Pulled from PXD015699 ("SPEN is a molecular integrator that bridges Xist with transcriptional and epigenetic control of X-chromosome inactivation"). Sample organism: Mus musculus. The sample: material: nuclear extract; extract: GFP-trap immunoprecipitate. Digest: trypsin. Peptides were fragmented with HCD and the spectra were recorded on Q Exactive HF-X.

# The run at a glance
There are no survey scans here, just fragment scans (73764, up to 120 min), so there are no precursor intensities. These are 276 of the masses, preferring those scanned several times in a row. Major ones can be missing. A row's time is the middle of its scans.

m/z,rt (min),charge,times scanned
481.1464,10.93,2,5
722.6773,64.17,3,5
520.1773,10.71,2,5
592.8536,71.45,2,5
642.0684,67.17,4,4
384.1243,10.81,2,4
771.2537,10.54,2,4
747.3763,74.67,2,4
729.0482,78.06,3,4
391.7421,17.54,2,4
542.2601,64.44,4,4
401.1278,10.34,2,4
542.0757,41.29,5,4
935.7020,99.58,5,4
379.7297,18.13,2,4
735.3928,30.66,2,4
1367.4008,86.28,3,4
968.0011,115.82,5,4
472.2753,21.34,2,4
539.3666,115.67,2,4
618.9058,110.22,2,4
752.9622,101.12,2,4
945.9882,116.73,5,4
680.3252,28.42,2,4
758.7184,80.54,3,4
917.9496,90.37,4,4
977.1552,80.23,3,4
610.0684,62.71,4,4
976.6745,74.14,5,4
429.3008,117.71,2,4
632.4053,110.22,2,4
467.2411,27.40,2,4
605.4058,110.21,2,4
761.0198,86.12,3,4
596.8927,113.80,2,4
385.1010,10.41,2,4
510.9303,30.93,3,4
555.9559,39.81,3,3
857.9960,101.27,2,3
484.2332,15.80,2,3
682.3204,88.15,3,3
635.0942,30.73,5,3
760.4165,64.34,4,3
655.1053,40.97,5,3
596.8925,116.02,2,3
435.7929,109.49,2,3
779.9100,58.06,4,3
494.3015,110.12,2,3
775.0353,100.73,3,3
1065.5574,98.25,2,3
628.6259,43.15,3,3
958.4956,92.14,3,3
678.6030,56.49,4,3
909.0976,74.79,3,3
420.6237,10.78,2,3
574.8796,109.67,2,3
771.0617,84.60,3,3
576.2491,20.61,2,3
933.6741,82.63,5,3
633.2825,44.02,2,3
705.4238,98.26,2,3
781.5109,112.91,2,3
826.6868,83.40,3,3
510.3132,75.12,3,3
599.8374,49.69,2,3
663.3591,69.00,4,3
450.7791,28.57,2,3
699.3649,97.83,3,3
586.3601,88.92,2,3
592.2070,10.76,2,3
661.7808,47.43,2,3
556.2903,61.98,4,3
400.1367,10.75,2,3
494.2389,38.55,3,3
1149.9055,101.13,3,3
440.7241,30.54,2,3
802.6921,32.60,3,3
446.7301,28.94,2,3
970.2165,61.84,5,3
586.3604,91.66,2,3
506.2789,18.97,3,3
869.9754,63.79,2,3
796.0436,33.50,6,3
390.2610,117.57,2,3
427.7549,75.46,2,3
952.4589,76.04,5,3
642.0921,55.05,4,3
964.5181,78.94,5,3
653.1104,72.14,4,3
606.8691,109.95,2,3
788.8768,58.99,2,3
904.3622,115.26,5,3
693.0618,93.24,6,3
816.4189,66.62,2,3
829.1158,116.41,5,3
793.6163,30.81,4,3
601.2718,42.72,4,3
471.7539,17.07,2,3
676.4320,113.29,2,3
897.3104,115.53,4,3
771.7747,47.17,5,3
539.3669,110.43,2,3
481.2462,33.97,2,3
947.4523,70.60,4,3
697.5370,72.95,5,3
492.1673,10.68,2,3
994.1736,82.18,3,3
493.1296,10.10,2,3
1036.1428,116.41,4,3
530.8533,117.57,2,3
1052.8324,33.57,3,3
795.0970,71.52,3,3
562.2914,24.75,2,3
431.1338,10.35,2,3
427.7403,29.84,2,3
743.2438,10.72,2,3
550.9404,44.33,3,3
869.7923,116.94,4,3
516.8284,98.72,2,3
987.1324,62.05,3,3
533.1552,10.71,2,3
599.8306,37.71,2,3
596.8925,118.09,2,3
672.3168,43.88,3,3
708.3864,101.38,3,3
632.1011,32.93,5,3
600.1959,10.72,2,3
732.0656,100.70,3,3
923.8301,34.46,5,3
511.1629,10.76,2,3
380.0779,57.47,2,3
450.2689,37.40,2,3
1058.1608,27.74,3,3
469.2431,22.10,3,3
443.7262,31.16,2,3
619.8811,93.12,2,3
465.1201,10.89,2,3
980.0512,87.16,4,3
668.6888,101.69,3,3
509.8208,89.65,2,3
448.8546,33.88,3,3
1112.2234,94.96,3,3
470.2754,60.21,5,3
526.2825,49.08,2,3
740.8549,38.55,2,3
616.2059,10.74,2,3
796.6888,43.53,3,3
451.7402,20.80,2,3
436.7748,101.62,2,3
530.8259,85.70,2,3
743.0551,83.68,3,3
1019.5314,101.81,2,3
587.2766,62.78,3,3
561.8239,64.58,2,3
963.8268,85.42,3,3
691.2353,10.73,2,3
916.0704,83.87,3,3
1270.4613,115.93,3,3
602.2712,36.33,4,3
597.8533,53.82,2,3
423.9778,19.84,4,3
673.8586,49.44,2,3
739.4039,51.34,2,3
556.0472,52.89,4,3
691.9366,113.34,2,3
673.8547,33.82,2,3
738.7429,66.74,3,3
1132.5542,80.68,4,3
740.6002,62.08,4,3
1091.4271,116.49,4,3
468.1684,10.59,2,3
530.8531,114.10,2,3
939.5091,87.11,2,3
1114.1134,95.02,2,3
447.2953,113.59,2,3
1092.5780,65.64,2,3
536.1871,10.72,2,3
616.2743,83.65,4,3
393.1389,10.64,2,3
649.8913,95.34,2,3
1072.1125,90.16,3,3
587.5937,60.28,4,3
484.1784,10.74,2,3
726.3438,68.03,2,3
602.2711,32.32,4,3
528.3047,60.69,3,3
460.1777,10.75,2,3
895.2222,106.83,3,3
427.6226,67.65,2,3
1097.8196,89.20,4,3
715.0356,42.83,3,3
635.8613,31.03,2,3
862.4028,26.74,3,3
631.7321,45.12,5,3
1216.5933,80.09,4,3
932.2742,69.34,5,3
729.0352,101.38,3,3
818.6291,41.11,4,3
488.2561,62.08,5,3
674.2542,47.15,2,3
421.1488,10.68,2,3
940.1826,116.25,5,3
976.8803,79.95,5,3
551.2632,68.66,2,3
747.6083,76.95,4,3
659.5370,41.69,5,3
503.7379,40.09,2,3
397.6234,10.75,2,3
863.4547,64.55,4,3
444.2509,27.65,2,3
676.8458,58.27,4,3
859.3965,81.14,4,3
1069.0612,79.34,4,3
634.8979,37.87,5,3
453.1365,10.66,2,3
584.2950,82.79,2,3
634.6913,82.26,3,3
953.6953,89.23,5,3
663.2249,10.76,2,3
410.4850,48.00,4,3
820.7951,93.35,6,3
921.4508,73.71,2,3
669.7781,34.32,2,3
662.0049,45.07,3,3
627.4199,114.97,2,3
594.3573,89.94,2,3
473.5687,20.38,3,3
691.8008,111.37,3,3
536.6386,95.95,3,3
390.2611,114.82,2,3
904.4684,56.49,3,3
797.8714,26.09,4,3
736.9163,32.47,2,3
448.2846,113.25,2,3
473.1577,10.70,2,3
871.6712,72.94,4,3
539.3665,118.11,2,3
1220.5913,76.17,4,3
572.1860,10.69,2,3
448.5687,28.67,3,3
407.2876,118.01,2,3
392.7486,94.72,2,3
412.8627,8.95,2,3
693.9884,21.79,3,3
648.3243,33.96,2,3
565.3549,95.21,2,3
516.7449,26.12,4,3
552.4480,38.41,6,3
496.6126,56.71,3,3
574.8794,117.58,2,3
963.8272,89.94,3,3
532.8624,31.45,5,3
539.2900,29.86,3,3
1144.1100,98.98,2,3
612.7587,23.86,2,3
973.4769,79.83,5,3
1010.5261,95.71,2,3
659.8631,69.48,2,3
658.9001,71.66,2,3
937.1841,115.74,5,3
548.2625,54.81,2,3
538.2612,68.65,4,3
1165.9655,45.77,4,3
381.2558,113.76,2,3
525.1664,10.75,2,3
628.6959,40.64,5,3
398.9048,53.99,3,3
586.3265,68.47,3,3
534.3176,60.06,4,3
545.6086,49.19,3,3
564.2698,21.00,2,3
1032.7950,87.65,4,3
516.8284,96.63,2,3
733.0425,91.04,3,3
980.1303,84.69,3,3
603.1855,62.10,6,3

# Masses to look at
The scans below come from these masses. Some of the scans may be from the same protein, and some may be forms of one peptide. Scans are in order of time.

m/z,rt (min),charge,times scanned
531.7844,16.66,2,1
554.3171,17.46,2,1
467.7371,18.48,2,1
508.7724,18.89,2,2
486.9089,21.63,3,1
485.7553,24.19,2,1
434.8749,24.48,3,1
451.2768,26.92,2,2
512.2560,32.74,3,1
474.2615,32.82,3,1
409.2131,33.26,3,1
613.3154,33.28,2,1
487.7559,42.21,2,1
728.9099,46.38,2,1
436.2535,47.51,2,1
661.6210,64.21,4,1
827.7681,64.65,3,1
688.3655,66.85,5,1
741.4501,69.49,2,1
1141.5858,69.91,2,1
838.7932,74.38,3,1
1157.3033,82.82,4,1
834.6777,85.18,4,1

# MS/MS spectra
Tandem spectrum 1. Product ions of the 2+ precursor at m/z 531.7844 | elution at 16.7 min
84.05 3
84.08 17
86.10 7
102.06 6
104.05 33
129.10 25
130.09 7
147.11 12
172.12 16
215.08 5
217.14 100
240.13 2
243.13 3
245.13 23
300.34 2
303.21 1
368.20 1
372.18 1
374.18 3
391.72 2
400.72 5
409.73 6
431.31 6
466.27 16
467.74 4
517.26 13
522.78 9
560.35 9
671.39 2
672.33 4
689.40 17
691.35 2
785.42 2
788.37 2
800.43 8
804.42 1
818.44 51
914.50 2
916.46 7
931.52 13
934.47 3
Suggested sequence: MLEEERKK (confidence 0.99)
From: Probable ATP-dependent RNA helicase DDX23 (Ddx23, D3Z0M9)
Explained peaks: 84.05 -> imm(E-18), 84.08 -> imm(K-17), 86.10 -> imm(L/I), 102.06 -> imm(E), 104.05 -> imm(M), 129.10 -> y1-18, 130.09 -> y1-17, 147.11 -> y1, 217.14 -> a2, 243.13 -> int LE, 245.13 -> b2, 372.18 -> int LEE, 374.18 -> b3, 400.72 -> y6-18^2+, 409.73 -> y6^2+, 431.31 -> y3, 466.27 -> y7^2+, 522.78 -> precursor-18^2+, 560.35 -> y4, 671.39 -> y5-18, 689.40 -> y5, 788.37 -> b6, 800.43 -> y6-18, 818.44 -> y6, 914.50 -> y7-17, 916.46 -> b7, 931.52 -> y7

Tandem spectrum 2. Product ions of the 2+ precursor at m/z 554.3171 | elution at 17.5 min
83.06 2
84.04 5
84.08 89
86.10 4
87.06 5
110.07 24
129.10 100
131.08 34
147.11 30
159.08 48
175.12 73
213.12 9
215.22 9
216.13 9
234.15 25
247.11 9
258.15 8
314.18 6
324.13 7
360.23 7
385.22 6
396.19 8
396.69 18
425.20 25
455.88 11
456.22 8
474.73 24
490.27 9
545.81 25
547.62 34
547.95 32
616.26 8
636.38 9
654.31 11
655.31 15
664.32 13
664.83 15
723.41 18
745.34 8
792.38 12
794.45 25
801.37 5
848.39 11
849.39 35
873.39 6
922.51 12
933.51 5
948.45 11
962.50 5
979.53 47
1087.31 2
Suggested sequence: KGQASLYGKR (confidence 0.99)
From: SWI/SNF complex subunit SMARCC1 (Smarcc1, P97496)
Explained peaks: 84.04 -> imm(Q-17), 84.08 -> imm(K-17), 86.10 -> imm(L/I), 175.12 -> y1, 314.18 -> b3, 360.23 -> y3, 385.22 -> b4, 490.27 -> y9^2+, 636.38 -> y5, 723.41 -> y6, 794.45 -> y7, 922.51 -> y8, 933.51 -> b9, 962.50 -> y9-17, 979.53 -> y9

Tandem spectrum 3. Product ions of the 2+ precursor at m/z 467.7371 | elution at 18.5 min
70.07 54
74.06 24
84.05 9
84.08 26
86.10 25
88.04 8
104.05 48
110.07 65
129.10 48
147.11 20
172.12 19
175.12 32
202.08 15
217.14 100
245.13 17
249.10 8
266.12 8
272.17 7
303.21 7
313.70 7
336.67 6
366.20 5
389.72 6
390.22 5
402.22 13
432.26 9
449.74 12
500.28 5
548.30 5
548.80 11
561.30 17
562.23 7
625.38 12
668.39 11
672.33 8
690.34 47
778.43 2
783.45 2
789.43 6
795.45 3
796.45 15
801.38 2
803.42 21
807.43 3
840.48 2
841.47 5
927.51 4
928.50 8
Compared with scan 1, this peptide measures about 128.09 Da lighter. Shared peaks include scan 1's b2 and y1. Shifted by that mass: scan 1's y3 to 303.21 (y2 here), y4 to 432.26 (y3 here), y5 to 561.30 (y4 here), y6 to 690.34 (y5 here), y7 to 803.42 (y6 here).
Suggested sequence: MLEEERK (confidence 0.99)
From: Probable ATP-dependent RNA helicase DDX23 (Ddx23, D3Z0M9)
Explained peaks: 84.05 -> imm(E-18), 84.08 -> imm(K-17), 86.10 -> imm(L/I), 104.05 -> imm(M), 129.10 -> y1-18, 147.11 -> y1, 217.14 -> a2, 245.13 -> b2, 303.21 -> y2, 336.67 -> y5-18^2+, 402.22 -> y6^2+, 432.26 -> y3, 561.30 -> y4, 672.33 -> y5-18, 690.34 -> y5, 803.42 -> y6

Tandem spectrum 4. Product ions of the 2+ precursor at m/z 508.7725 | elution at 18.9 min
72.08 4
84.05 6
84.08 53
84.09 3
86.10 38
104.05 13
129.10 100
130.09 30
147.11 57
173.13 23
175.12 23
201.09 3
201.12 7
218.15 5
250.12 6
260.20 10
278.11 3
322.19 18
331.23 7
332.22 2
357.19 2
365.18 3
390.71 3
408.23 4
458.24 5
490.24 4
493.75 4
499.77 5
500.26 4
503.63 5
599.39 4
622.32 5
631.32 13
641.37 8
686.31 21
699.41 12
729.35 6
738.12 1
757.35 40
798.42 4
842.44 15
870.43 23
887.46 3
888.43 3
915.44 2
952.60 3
Suggested sequence: AEREAEALK (confidence 0.99)
From: Probable ATP-dependent RNA helicase DDX23 (Ddx23, D3Z0M9)
Explained peaks: 84.05 -> imm(E-18), 84.08 -> imm(K-17), 86.10 -> imm(L/I), 129.10 -> y1-18, 130.09 -> y1-17, 147.11 -> y1, 201.09 -> b2, 260.20 -> y2, 331.23 -> y3, 357.19 -> b3, 500.26 -> precursor-17^2+, 686.31 -> b6, 729.35 -> a7, 757.35 -> b7, 842.44 -> a8, 870.43 -> b8

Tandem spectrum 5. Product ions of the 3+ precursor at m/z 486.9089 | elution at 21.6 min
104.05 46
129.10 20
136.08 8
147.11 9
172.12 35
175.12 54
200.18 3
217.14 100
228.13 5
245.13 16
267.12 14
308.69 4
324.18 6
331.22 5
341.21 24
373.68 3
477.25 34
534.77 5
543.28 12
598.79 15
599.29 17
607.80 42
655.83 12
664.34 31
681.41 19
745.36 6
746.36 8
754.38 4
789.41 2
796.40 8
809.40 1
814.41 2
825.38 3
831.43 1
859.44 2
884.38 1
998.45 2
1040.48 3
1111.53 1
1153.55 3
Suggested sequence: MLEDPQERERR (confidence 0.99)
From: Probable ATP-dependent RNA helicase DDX23 (Ddx23, D3Z0M9)
Explained peaks: 104.05 -> imm(M), 175.12 -> y1, 217.14 -> a2, 245.13 -> b2, 308.69 -> y4^2+, 331.22 -> y2, 477.25 -> y7-17^2+, 534.77 -> y8-17^2+, 543.28 -> y8^2+, 598.79 -> y9-18^2+, 599.29 -> y9-17^2+, 607.80 -> y9^2+, 655.83 -> y10-17^2+, 664.34 -> y10^2+, 796.40 -> int PQERER

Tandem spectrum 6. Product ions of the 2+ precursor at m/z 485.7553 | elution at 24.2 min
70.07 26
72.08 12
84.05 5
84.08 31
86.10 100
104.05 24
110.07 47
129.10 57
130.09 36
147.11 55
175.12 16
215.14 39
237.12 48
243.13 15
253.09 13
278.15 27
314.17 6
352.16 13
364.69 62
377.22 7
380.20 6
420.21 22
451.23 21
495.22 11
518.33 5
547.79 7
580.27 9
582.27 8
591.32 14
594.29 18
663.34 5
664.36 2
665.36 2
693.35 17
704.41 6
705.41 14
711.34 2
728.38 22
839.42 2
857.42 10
Suggested sequence: IEHDVVMK (confidence 0.99)
From: Leydig cell tumor 10 kDa protein homolog (D8Ertd738e, Q8R1F0)
Explained peaks: 72.08 -> imm(V), 84.05 -> imm(E-18), 84.08 -> imm(K-17), 86.10 -> imm(L/I), 104.05 -> imm(M), 110.07 -> imm(H), 129.10 -> y1-18, 130.09 -> y1-17, 147.11 -> y1, 215.14 -> a2, 243.13 -> b2, 253.09 -> int HD, 278.15 -> y2, 314.17 -> int DVV, 352.16 -> int HDV, 364.69 -> y6^2+, 377.22 -> y3, 380.20 -> b3, 420.21 -> y7-18^2+, 451.23 -> int HDVV, 495.22 -> b4, 591.32 -> y5, 594.29 -> b5, 665.36 -> a6, 693.35 -> b6, 728.38 -> y6, 857.42 -> y7

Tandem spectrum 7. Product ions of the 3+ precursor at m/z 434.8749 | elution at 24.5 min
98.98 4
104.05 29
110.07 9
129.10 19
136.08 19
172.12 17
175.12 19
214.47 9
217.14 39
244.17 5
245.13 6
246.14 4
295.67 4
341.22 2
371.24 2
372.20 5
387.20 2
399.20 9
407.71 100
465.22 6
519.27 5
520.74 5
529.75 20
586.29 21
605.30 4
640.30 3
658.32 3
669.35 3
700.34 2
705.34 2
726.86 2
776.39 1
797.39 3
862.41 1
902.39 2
Compared with scan 5, this peptide measures about 156.10 Da lighter. Recurring here: scan 5's b2 and y1. Moved by the same mass, divided by the ion's charge: that scan's y8^2+ to 465.22 (y7^2+ here), y9^2+ to 529.75 (y8^2+ here), y10^2+ to 586.29 (y9^2+ here).
Suggested sequence: MLEDPQERER (confidence 0.99)
From: Probable ATP-dependent RNA helicase DDX23 (Ddx23, D3Z0M9)
Explained peaks: 104.05 -> imm(M), 175.12 -> y1, 217.14 -> a2, 245.13 -> b2, 399.20 -> y6-17^2+, 407.71 -> y6^2+, 465.22 -> y7^2+, 520.74 -> y8-18^2+, 529.75 -> y8^2+, 586.29 -> y9^2+, 640.30 -> int PQERE, 700.34 -> y5-17, 797.39 -> y6-17

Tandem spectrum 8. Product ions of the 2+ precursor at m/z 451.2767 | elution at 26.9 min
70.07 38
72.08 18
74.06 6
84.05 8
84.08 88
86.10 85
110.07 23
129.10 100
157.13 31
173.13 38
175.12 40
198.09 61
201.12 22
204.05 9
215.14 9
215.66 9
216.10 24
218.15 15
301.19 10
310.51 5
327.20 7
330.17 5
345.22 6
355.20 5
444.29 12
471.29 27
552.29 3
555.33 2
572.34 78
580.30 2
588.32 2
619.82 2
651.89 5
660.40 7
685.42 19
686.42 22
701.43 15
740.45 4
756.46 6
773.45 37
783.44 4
Suggested sequence: KSLEVGIR (confidence 0.98)
From: Leydig cell tumor 10 kDa protein homolog (D8Ertd738e, Q8R1F0)
Explained peaks: 72.08 -> imm(V), 84.05 -> imm(E-18), 84.08 -> imm(K-17), 86.10 -> imm(L/I), 175.12 -> y1, 330.17 -> int SLE, 345.22 -> y3, 444.29 -> y4, 555.33 -> y5-18, 686.42 -> y6, 773.45 -> y7

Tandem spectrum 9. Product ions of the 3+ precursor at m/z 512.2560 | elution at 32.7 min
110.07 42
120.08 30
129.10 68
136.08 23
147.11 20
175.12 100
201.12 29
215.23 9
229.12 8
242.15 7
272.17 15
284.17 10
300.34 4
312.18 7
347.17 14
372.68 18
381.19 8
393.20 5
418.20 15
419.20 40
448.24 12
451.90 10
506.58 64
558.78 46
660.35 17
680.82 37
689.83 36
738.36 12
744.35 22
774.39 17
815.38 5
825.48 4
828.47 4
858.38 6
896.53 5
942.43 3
Suggested sequence: RFDLQNPSRMDR (confidence 0.90)
From: SWI/SNF complex subunit SMARCC1 (Smarcc1, P97496)
Explained peaks: 120.08 -> imm(F), 175.12 -> y1, 201.12 -> int DL-28, 229.12 -> int DL, 242.15 -> int LQ, 372.68 -> y6-17^2+, 381.19 -> y6^2+, 419.20 -> b3, 506.58 -> precursor-17^3+, 558.78 -> y9^2+, 660.35 -> b5, 680.82 -> b11^2+, 689.83 -> y11^2+, 744.35 -> y6-17, 774.39 -> b6

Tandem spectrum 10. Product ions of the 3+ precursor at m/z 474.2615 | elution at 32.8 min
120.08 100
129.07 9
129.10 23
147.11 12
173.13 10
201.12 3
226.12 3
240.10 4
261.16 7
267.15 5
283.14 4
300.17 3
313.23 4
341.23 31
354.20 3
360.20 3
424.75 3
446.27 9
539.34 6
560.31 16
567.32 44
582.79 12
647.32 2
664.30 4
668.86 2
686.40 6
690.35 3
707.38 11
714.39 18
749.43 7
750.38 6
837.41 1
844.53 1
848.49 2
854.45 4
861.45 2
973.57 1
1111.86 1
Suggested sequence: RALPEFFNGKNK (confidence 0.99)
From: SWI/SNF complex subunit SMARCC1 (Smarcc1, P97496) (or a close relative)
Explained peaks: 120.08 -> imm(F), 129.10 -> y1-18, 147.11 -> y1, 261.16 -> y2, 300.17 -> int NGK, 313.23 -> a3, 341.23 -> b3, 354.20 -> y6^2+, 446.27 -> y4, 560.31 -> y5, 567.32 -> b5, 686.40 -> a6, 690.35 -> y6-17, 707.38 -> y6, 714.39 -> b6, 854.45 -> y7, 861.45 -> b7

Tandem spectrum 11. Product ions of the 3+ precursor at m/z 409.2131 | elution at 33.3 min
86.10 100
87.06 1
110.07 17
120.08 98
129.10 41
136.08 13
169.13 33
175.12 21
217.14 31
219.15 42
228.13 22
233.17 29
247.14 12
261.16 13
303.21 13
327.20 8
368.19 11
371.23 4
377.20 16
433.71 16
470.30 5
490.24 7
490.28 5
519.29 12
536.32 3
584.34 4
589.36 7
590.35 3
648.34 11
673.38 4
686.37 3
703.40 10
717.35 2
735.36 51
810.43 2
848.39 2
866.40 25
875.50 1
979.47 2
Suggested sequence: VFLMSESEKR (confidence 0.99)
From: Probable ATP-dependent RNA helicase DDX23 (Ddx23, D3Z0M9)
Explained peaks: 86.10 -> imm(L/I), 120.08 -> imm(F), 175.12 -> y1, 219.15 -> a2, 233.17 -> int FL-28, 247.14 -> b2, 261.16 -> int FL, 303.21 -> y2, 368.19 -> y6^2+, 433.71 -> y7^2+, 490.24 -> y8^2+, 519.29 -> y4, 648.34 -> y5, 717.35 -> y6-18, 735.36 -> y6, 848.39 -> y7-18, 866.40 -> y7

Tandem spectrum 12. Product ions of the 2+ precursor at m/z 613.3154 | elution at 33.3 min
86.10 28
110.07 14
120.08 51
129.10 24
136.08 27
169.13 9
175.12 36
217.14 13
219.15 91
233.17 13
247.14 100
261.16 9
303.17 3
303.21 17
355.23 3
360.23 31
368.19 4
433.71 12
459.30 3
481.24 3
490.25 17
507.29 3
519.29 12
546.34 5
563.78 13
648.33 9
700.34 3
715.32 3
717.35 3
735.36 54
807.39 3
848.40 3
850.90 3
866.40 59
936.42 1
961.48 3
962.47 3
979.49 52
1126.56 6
The same neutral mass as scan 11, at another charge and at about the same time. The peaks in common include that scan's y2, y4, y5, y6, y6^2+, y7, y7^2+ and y8^2+.
Suggested sequence: VFLMSESEKR (confidence 0.99)
From: Probable ATP-dependent RNA helicase DDX23 (Ddx23, D3Z0M9)
Explained peaks: 86.10 -> imm(L/I), 120.08 -> imm(F), 175.12 -> y1, 219.15 -> a2, 233.17 -> int FL-28, 247.14 -> b2, 261.16 -> int FL, 303.21 -> y2, 360.23 -> b3, 368.19 -> y6^2+, 433.71 -> y7^2+, 481.24 -> y8-18^2+, 490.25 -> y8^2+, 519.29 -> y4, 563.78 -> y9^2+, 648.33 -> y5, 717.35 -> y6-18, 735.36 -> y6, 848.40 -> y7-18, 866.40 -> y7, 961.48 -> y8-18, 979.49 -> y8, 1126.56 -> y9

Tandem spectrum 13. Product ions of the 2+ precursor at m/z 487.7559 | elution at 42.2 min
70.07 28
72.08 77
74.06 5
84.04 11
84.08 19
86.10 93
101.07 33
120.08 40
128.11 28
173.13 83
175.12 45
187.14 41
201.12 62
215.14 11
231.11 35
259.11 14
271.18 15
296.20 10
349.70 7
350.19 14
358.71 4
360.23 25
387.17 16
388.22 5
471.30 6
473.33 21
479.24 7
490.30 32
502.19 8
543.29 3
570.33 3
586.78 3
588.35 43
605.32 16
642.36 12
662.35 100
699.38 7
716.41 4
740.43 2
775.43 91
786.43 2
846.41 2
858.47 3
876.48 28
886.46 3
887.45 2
Suggested sequence: (pyro)-QFQDLGRK (confidence 0.98)
From: Probable ATP-dependent RNA helicase DDX23 (Ddx23, D3Z0M9)
Explained peaks: 84.04 -> a1, 84.08 -> imm(K-17), 86.10 -> imm(L/I), 101.07 -> imm(Q), 120.08 -> imm(F), 231.11 -> a2, 259.11 -> b2, 349.70 -> y6-18^2+, 350.19 -> y6-17^2+, 358.71 -> y6^2+, 360.23 -> y3, 387.17 -> b3, 473.33 -> y4, 479.24 -> precursor-17^2+, 502.19 -> b4, 588.35 -> y5, 699.38 -> y6-17, 716.41 -> y6
Looks chimeric with: VTLGDTLTR (2+, m/z 488.28): 175.12 -> y1, 201.12 -> b2, 490.30 -> y4, 605.32 -> y5, 662.35 -> y6, 775.43 -> y7, 876.48 -> y8

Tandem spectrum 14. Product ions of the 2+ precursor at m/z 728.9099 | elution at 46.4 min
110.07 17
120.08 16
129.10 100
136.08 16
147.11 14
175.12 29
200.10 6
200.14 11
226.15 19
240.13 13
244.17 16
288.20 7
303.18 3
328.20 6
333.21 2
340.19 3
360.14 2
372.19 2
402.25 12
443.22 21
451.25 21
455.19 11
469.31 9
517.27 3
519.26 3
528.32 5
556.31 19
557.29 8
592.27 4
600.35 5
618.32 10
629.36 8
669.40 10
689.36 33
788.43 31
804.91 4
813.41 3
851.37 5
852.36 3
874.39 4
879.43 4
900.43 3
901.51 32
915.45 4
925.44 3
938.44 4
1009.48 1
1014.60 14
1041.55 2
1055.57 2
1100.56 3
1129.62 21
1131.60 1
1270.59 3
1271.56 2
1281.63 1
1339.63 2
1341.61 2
Suggested sequence: AGAKDILVATDVAGR (confidence 0.99)
From: Probable ATP-dependent RNA helicase DDX23 (Ddx23, D3Z0M9)
Explained peaks: 175.12 -> y1, 200.10 -> b3, 200.14 -> int AK, 303.18 -> y3, 328.20 -> b4, 372.19 -> int GAKD, 402.25 -> y4, 443.22 -> b5, 517.27 -> y5, 528.32 -> a6, 556.31 -> b6, 618.32 -> y6, 629.36 -> y12^2+, 669.40 -> b7, 689.36 -> y7, 788.43 -> y8, 901.51 -> y9, 1014.60 -> y10, 1055.57 -> b11, 1129.62 -> y11

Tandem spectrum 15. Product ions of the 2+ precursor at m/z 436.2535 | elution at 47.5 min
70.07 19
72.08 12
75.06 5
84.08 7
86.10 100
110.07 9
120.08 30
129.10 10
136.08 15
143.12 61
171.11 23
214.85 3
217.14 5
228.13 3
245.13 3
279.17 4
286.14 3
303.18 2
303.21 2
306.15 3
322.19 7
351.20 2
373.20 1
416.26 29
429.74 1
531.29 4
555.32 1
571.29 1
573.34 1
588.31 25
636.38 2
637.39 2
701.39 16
Suggested sequence: GILGDLRQ (confidence 0.99)
From: Undifferentiated embryonic cell transcription factor 1 (Utf1, Q6J1H4)
Explained peaks: 86.10 -> imm(L/I), 143.12 -> a2, 171.11 -> b2, 286.14 -> y5-17^2+, 303.18 -> y2, 351.20 -> y6^2+, 416.26 -> y3, 531.29 -> y4, 571.29 -> y5-17, 588.31 -> y5, 701.39 -> y6

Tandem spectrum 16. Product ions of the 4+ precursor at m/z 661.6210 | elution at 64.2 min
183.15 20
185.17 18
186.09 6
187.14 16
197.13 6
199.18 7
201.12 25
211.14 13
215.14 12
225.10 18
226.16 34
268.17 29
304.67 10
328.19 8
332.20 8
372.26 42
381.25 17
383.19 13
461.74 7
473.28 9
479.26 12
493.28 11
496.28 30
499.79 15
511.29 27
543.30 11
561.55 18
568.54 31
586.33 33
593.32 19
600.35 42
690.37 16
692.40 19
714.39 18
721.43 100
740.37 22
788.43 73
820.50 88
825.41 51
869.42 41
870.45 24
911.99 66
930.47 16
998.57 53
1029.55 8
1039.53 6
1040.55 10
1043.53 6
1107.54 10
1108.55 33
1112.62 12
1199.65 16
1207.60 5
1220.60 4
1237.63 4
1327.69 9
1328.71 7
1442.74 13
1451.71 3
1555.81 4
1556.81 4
Suggested sequence: KPPSTPLVPGLLDQSNPLSTPMPKK as its M+1 isotope (confidence 0.99)
From: General transcription factor 3C polypeptide 2 (Gtf3c2, Q8BL74)
Explained peaks: 183.15 -> int PL-28, 197.13 -> int VP, 201.12 -> int LS, 211.14 -> int PL, 226.16 -> b2, 268.17 -> int PGL, 304.67 -> b6^2+, 372.26 -> y3, 381.25 -> int PGLL, 383.19 -> int PPST, 493.28 -> b5-18, 496.28 -> int PSTPL, 499.79 -> y9^2+, 511.29 -> b5, 600.35 -> y5, 721.43 -> b7, 788.43 -> y7, 820.50 -> b8, 911.99 -> y17^2+, 998.57 -> y9, 1112.62 -> y10, 1199.65 -> y11, 1442.74 -> y13, 1555.81 -> y14, 1556.81 -> y14 isotope

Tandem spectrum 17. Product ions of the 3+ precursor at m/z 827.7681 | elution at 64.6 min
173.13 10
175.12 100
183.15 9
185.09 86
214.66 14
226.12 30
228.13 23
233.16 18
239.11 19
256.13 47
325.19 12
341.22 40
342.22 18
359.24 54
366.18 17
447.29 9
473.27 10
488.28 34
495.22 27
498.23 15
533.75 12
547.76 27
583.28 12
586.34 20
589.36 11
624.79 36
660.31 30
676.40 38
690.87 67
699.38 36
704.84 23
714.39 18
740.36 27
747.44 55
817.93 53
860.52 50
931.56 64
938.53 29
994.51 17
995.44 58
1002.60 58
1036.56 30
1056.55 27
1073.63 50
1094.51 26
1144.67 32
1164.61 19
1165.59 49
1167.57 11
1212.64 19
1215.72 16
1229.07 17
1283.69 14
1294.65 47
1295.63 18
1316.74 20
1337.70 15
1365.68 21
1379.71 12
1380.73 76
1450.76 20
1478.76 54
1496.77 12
Suggested sequence: VEHEISEGNVATAAAAALASAATKAK (confidence 0.99)
From: SWI/SNF complex subunit SMARCC1 (Smarcc1, P97496)
Explained peaks: 366.18 -> b3, 447.29 -> y4, 495.22 -> b4, 498.23 -> b9^2+, 547.76 -> b10^2+, 583.28 -> b11^2+, 589.36 -> y6, 624.79 -> b12-18^2+, 660.31 -> b13-18^2+, 676.40 -> y7, 704.84 -> b14^2+, 740.36 -> b15^2+, 747.44 -> y8, 860.52 -> y9, 931.56 -> y10, 995.44 -> b9, 1002.60 -> y11, 1073.63 -> y12, 1094.51 -> b10, 1144.67 -> y13, 1215.72 -> y14, 1316.74 -> y15

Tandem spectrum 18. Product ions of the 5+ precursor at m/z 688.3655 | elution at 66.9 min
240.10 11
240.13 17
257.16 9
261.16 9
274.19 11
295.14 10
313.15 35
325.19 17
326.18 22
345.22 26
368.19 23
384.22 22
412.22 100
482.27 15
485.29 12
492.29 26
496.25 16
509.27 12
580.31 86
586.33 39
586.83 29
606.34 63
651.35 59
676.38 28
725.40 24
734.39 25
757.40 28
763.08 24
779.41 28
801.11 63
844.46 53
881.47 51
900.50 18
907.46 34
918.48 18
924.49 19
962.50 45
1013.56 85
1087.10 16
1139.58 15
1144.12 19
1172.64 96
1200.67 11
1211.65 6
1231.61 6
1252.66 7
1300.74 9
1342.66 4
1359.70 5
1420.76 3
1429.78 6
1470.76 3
Suggested sequence: SPQVPAAQQMLNFPEKNKEKPIDLQNFGLR (confidence 0.98)
From: SWI/SNF complex subunit SMARCC1 (Smarcc1, P97496)
Explained peaks: 240.13 -> int PAA, 295.14 -> b3-18, 313.15 -> b3, 325.19 -> int PQV, 345.22 -> y3, 368.19 -> int PAAQ, 384.22 -> a4, 412.22 -> b4, 492.29 -> y4, 496.25 -> int PAAQQ, 509.27 -> b5, 580.31 -> b6, 586.83 -> y10^2+, 606.34 -> y5, 651.35 -> b7, 734.39 -> y6, 763.08 -> y19^3+, 779.41 -> b8, 844.46 -> y21^3+, 907.46 -> b9, 962.50 -> y8, 1013.56 -> y17^2+, 1087.10 -> y18^2+, 1144.12 -> y19^2+, 1172.64 -> y10, 1200.67 -> y20^2+, 1300.74 -> y11, 1429.78 -> y12

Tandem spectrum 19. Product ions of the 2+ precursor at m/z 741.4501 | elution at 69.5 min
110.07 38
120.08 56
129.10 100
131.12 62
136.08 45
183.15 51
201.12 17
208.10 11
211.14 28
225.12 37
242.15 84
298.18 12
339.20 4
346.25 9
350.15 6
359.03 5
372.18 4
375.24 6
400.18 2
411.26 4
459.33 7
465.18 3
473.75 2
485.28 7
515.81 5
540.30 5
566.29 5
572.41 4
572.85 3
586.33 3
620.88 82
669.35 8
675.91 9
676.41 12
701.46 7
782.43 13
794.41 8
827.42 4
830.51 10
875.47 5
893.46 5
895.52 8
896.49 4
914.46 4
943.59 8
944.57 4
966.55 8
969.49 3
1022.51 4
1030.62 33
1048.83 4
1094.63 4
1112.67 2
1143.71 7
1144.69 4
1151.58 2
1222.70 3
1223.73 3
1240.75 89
Suggested sequence: IQPLSLEELLAKK (confidence 0.99)
From: Probable ATP-dependent RNA helicase DDX23 (Ddx23, D3Z0M9)
Explained peaks: 129.10 -> y1-18, 183.15 -> int PL-28, 201.12 -> int LS, 211.14 -> int PL, 225.12 -> b2-17, 242.15 -> b2, 298.18 -> int PLS, 339.20 -> b3, 346.25 -> y3, 372.18 -> int LEE, 411.26 -> int PLSL, 459.33 -> y4, 515.81 -> y9^2+, 540.30 -> int PLSLE, 572.41 -> y5, 620.88 -> y11^2+, 669.35 -> int PLSLEE, 675.91 -> y12-18^2+, 676.41 -> y12-18^2+ isotope, 701.46 -> y6, 830.51 -> y7, 893.46 -> b8-17, 1030.62 -> y9, 1143.71 -> y10, 1223.73 -> y11-17, 1240.75 -> y11

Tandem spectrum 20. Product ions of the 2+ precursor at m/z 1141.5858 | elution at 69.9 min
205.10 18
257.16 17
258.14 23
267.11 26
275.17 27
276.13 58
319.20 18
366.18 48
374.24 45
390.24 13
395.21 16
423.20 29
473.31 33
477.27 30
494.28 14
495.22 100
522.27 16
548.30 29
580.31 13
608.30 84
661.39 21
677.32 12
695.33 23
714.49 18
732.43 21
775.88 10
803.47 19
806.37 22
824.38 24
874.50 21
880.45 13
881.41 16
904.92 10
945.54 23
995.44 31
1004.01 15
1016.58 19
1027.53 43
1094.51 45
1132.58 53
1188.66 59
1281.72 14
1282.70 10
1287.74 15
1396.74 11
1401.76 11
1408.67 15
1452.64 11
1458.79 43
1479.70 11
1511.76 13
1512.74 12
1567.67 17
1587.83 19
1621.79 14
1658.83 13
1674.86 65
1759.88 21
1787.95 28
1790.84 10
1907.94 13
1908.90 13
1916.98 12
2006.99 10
Relative to scan 17, the neutral mass is about 199.13 Da lighter. Shared peaks include scan 17's b3, b4, b9 and b10. Shifted by that mass: scan 17's y6 to 390.24 (y4 here), y9 to 661.39 (y7 here), y10 to 732.43 (y8 here), y11 to 803.47 (y9 here), y12 to 874.50 (y10 here).
Suggested sequence: VEHEISEGNVATAAAAALASAATK (confidence 0.99)
From: SWI/SNF complex subunit SMARCC1 (Smarcc1, P97496)
Explained peaks: 267.11 -> int EH, 319.20 -> y3, 366.18 -> b3, 390.24 -> y4, 477.27 -> y5, 495.22 -> b4, 548.30 -> y6, 580.31 -> a5, 608.30 -> b5, 661.39 -> y7, 677.32 -> b6-18, 695.33 -> b6, 732.43 -> y8, 775.88 -> b16^2+, 803.47 -> y9, 806.37 -> b7-18, 824.38 -> b7, 874.50 -> y10, 881.41 -> b8, 945.54 -> y11, 995.44 -> b9, 1016.58 -> y12, 1027.53 -> y22^2+, 1094.51 -> b10, 1132.58 -> precursor-18^2+, 1188.66 -> y14, 1287.74 -> y15, 1401.76 -> y16, 1408.67 -> b14, 1458.79 -> y17, 1479.70 -> b15, 1587.83 -> y18, 1621.79 -> b17, 1674.86 -> y19, 1787.95 -> y20, 1916.98 -> y21
Looks chimeric with: GFAFVTFDDHDTVDKIVVQK (2+, m/z 1141.08): 205.10 -> b2, 275.17 -> y2, 276.13 -> b3, 374.24 -> y3, 423.20 -> b4, 473.31 -> y4, 522.27 -> b5, 1281.72 -> y11, 1396.74 -> y12, 1452.64 -> b13, 1511.76 -> y13, 1567.67 -> b14, 1658.83 -> y14, 1759.88 -> y15, 2006.99 -> b18

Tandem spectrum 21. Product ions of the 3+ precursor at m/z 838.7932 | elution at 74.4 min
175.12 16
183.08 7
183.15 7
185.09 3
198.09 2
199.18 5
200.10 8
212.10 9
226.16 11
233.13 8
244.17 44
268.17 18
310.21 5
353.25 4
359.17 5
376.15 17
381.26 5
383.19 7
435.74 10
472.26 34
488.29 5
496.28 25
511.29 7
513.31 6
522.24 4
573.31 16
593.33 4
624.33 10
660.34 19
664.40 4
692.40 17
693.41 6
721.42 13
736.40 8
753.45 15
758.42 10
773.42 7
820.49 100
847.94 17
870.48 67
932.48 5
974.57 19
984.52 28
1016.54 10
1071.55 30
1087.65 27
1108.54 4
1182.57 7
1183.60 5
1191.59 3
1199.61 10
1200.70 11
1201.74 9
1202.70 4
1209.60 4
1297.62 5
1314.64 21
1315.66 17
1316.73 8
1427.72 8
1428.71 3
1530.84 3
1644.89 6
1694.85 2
Suggested sequence: KPPSTPLVPGLLDQSNPLSTPMPK (confidence 0.99)
From: General transcription factor 3C polypeptide 2 (Gtf3c2, Q8BL74)
Explained peaks: 185.09 -> int PS, 212.10 -> int NP, 226.16 -> b2, 244.17 -> y2, 268.17 -> int PGL, 310.21 -> int PLV, 383.19 -> int PPST, 435.74 -> y8^2+, 472.26 -> y4, 496.28 -> int PSTPL, 511.29 -> b5, 573.31 -> y5, 593.33 -> int PPSTPL, 624.33 -> int PGLLDQ, 660.34 -> y6, 721.42 -> b7, 773.42 -> y7, 820.49 -> b8, 847.94 -> y16^2+, 870.48 -> y8, 974.57 -> b10, 984.52 -> y9, 1071.55 -> y10, 1087.65 -> b11, 1199.61 -> y11, 1297.62 -> y12-17, 1314.64 -> y12, 1427.72 -> y13, 1644.89 -> b16

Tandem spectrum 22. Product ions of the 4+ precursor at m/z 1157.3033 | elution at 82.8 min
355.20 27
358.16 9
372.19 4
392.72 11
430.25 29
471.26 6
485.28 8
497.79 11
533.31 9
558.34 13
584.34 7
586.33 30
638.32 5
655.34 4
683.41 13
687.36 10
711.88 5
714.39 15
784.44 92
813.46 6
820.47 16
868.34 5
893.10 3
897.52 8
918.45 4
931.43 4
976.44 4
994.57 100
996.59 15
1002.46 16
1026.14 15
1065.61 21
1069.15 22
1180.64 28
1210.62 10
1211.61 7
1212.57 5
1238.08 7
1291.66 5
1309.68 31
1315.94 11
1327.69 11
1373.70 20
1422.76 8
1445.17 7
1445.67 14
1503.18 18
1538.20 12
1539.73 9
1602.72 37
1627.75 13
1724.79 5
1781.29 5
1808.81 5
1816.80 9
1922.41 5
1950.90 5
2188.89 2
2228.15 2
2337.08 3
Suggested sequence: DKQVLVHWGFYPDSYDTWVHSNDVDAEIEDAPIPEKPWK (confidence 0.99)
From: SWI/SNF complex subunit SMARCC1 (Smarcc1, P97496)
Explained peaks: 355.20 -> b9^3+, 358.16 -> int IED, 372.19 -> b3, 392.72 -> y6^2+, 430.25 -> y3, 471.26 -> b4, 497.79 -> y8^2+, 533.31 -> y9^2+, 558.34 -> y4, 584.34 -> b5, 655.34 -> y11^2+, 683.41 -> b6, 687.36 -> b11^2+, 711.88 -> y12^2+, 784.44 -> y6, 820.47 -> b7, 897.52 -> y7, 918.45 -> b15^2+, 994.57 -> y8, 1065.61 -> y9, 1180.64 -> y10, 1210.62 -> b10, 1291.66 -> y11-18, 1309.68 -> y11, 1373.70 -> b11, 1422.76 -> y12, 1445.17 -> b24^2+, 1445.67 -> b24^2+ isotope, 1538.20 -> b26^2+, 1602.72 -> b27^2+, 1781.29 -> b30^2+, 1816.80 -> b31^2+, 1950.90 -> b16, 2337.08 -> b19

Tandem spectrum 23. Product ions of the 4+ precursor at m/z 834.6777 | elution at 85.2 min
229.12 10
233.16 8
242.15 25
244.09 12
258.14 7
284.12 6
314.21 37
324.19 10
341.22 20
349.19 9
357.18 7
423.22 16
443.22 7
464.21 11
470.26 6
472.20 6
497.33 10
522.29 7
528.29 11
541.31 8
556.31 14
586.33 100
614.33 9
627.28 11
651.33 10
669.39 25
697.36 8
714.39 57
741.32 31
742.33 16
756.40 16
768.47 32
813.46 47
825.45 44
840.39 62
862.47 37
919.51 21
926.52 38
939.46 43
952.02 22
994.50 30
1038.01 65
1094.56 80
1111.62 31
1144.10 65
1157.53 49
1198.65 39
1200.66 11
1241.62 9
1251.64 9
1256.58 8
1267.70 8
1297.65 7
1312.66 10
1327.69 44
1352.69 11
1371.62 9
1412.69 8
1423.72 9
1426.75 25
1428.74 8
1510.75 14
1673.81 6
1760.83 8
Relative to scan 14, this peptide measures about 1878.88 Da heavier. The peaks in common include that scan's b5, b6 and b7.
Suggested sequence: AGAKDILVATDVAGRGIDIQDVSMVVNYDMAK (confidence 0.90)
From: Probable ATP-dependent RNA helicase DDX23 (Ddx23, D3Z0M9)
Explained peaks: 349.19 -> y3, 357.18 -> int DIQ, 443.22 -> b5, 464.21 -> y4, 470.26 -> int IDIQ, 472.20 -> int DIQD, 528.29 -> b11^2+, 556.31 -> b6, 627.28 -> y5, 669.39 -> b7, 741.32 -> y6, 768.47 -> b8, 840.39 -> y7, 862.47 -> b18^2+, 939.46 -> y8, 1157.53 -> y10, 1256.58 -> y11, 1371.62 -> y12

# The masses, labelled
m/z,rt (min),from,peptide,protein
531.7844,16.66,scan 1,MLEEERKK,Ddx23
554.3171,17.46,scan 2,KGQASLYGKR,Smarcc1
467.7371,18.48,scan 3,MLEEERK,Ddx23
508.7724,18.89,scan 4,AEREAEALK,Ddx23
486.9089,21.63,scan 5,MLEDPQERERR,Ddx23
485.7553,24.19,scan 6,IEHDVVMK,D8Ertd738e
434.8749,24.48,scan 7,MLEDPQERER,Ddx23
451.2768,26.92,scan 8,KSLEVGIR,D8Ertd738e
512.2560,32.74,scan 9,RFDLQNPSRMDR,Smarcc1
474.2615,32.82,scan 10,RALPEFFNGKNK,Smarcc1 (or a close relative)
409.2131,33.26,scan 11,VFLMSESEKR,Ddx23
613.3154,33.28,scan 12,VFLMSESEKR,Ddx23
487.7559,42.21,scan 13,(pyro)-QFQDLGRK,Ddx23
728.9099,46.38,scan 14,AGAKDILVATDVAGR,Ddx23
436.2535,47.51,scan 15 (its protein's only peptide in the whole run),GILGDLRQ,Utf1 (rests on one peptide)
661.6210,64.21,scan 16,KPPSTPLVPGLLDQSNPLSTPMPKK as its M+1 isotope,Gtf3c2
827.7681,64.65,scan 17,VEHEISEGNVATAAAAALASAATKAK,Smarcc1
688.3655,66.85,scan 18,SPQVPAAQQMLNFPEKNKEKPIDLQNFGLR,Smarcc1
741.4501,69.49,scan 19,IQPLSLEELLAKK,Ddx23
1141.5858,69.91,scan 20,VEHEISEGNVATAAAAALASAATK,Smarcc1
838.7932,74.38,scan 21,KPPSTPLVPGLLDQSNPLSTPMPK,Gtf3c2
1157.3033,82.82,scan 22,DKQVLVHWGFYPDSYDTWVHSNDVDAEIEDAPIPEKPWK,Smarcc1
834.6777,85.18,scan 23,AGAKDILVATDVAGRGIDIQDVSMVVNYDMAK,Ddx23

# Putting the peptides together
- Scans 1, 3, 4, 5, 7, 11, 12, 13, 14, 19 and 23: 10 peptides of Probable ATP-dependent RNA helicase DDX23 (Ddx23, D3Z0M9). These scans cover residues 138-150, 166-174, 186-193, 196-214, 642-651 and 711-742 of its 819 residues.
- Scans 2, 9, 10, 17, 18, 20 and 22: 7 peptides of SWI/SNF complex subunit SMARCC1 (Smarcc1, P97496). These scans cover residues 135-146, 225-263, 345-354, 468-479, 572-601 and 856-881 of its 1104 residues. 1 of the peptides could also come from a close relative.
- Scans 6 and 8: 2 peptides of Leydig cell tumor 10 kDa protein homolog (D8Ertd738e, Q8R1F0). These scans cover residues 48-55 and 58-65 of its 94 residues.
- Scans 16 and 21: 2 peptides of General transcription factor 3C polypeptide 2 (Gtf3c2, Q8BL74). These scans cover residues 116-140 of its 907 residues.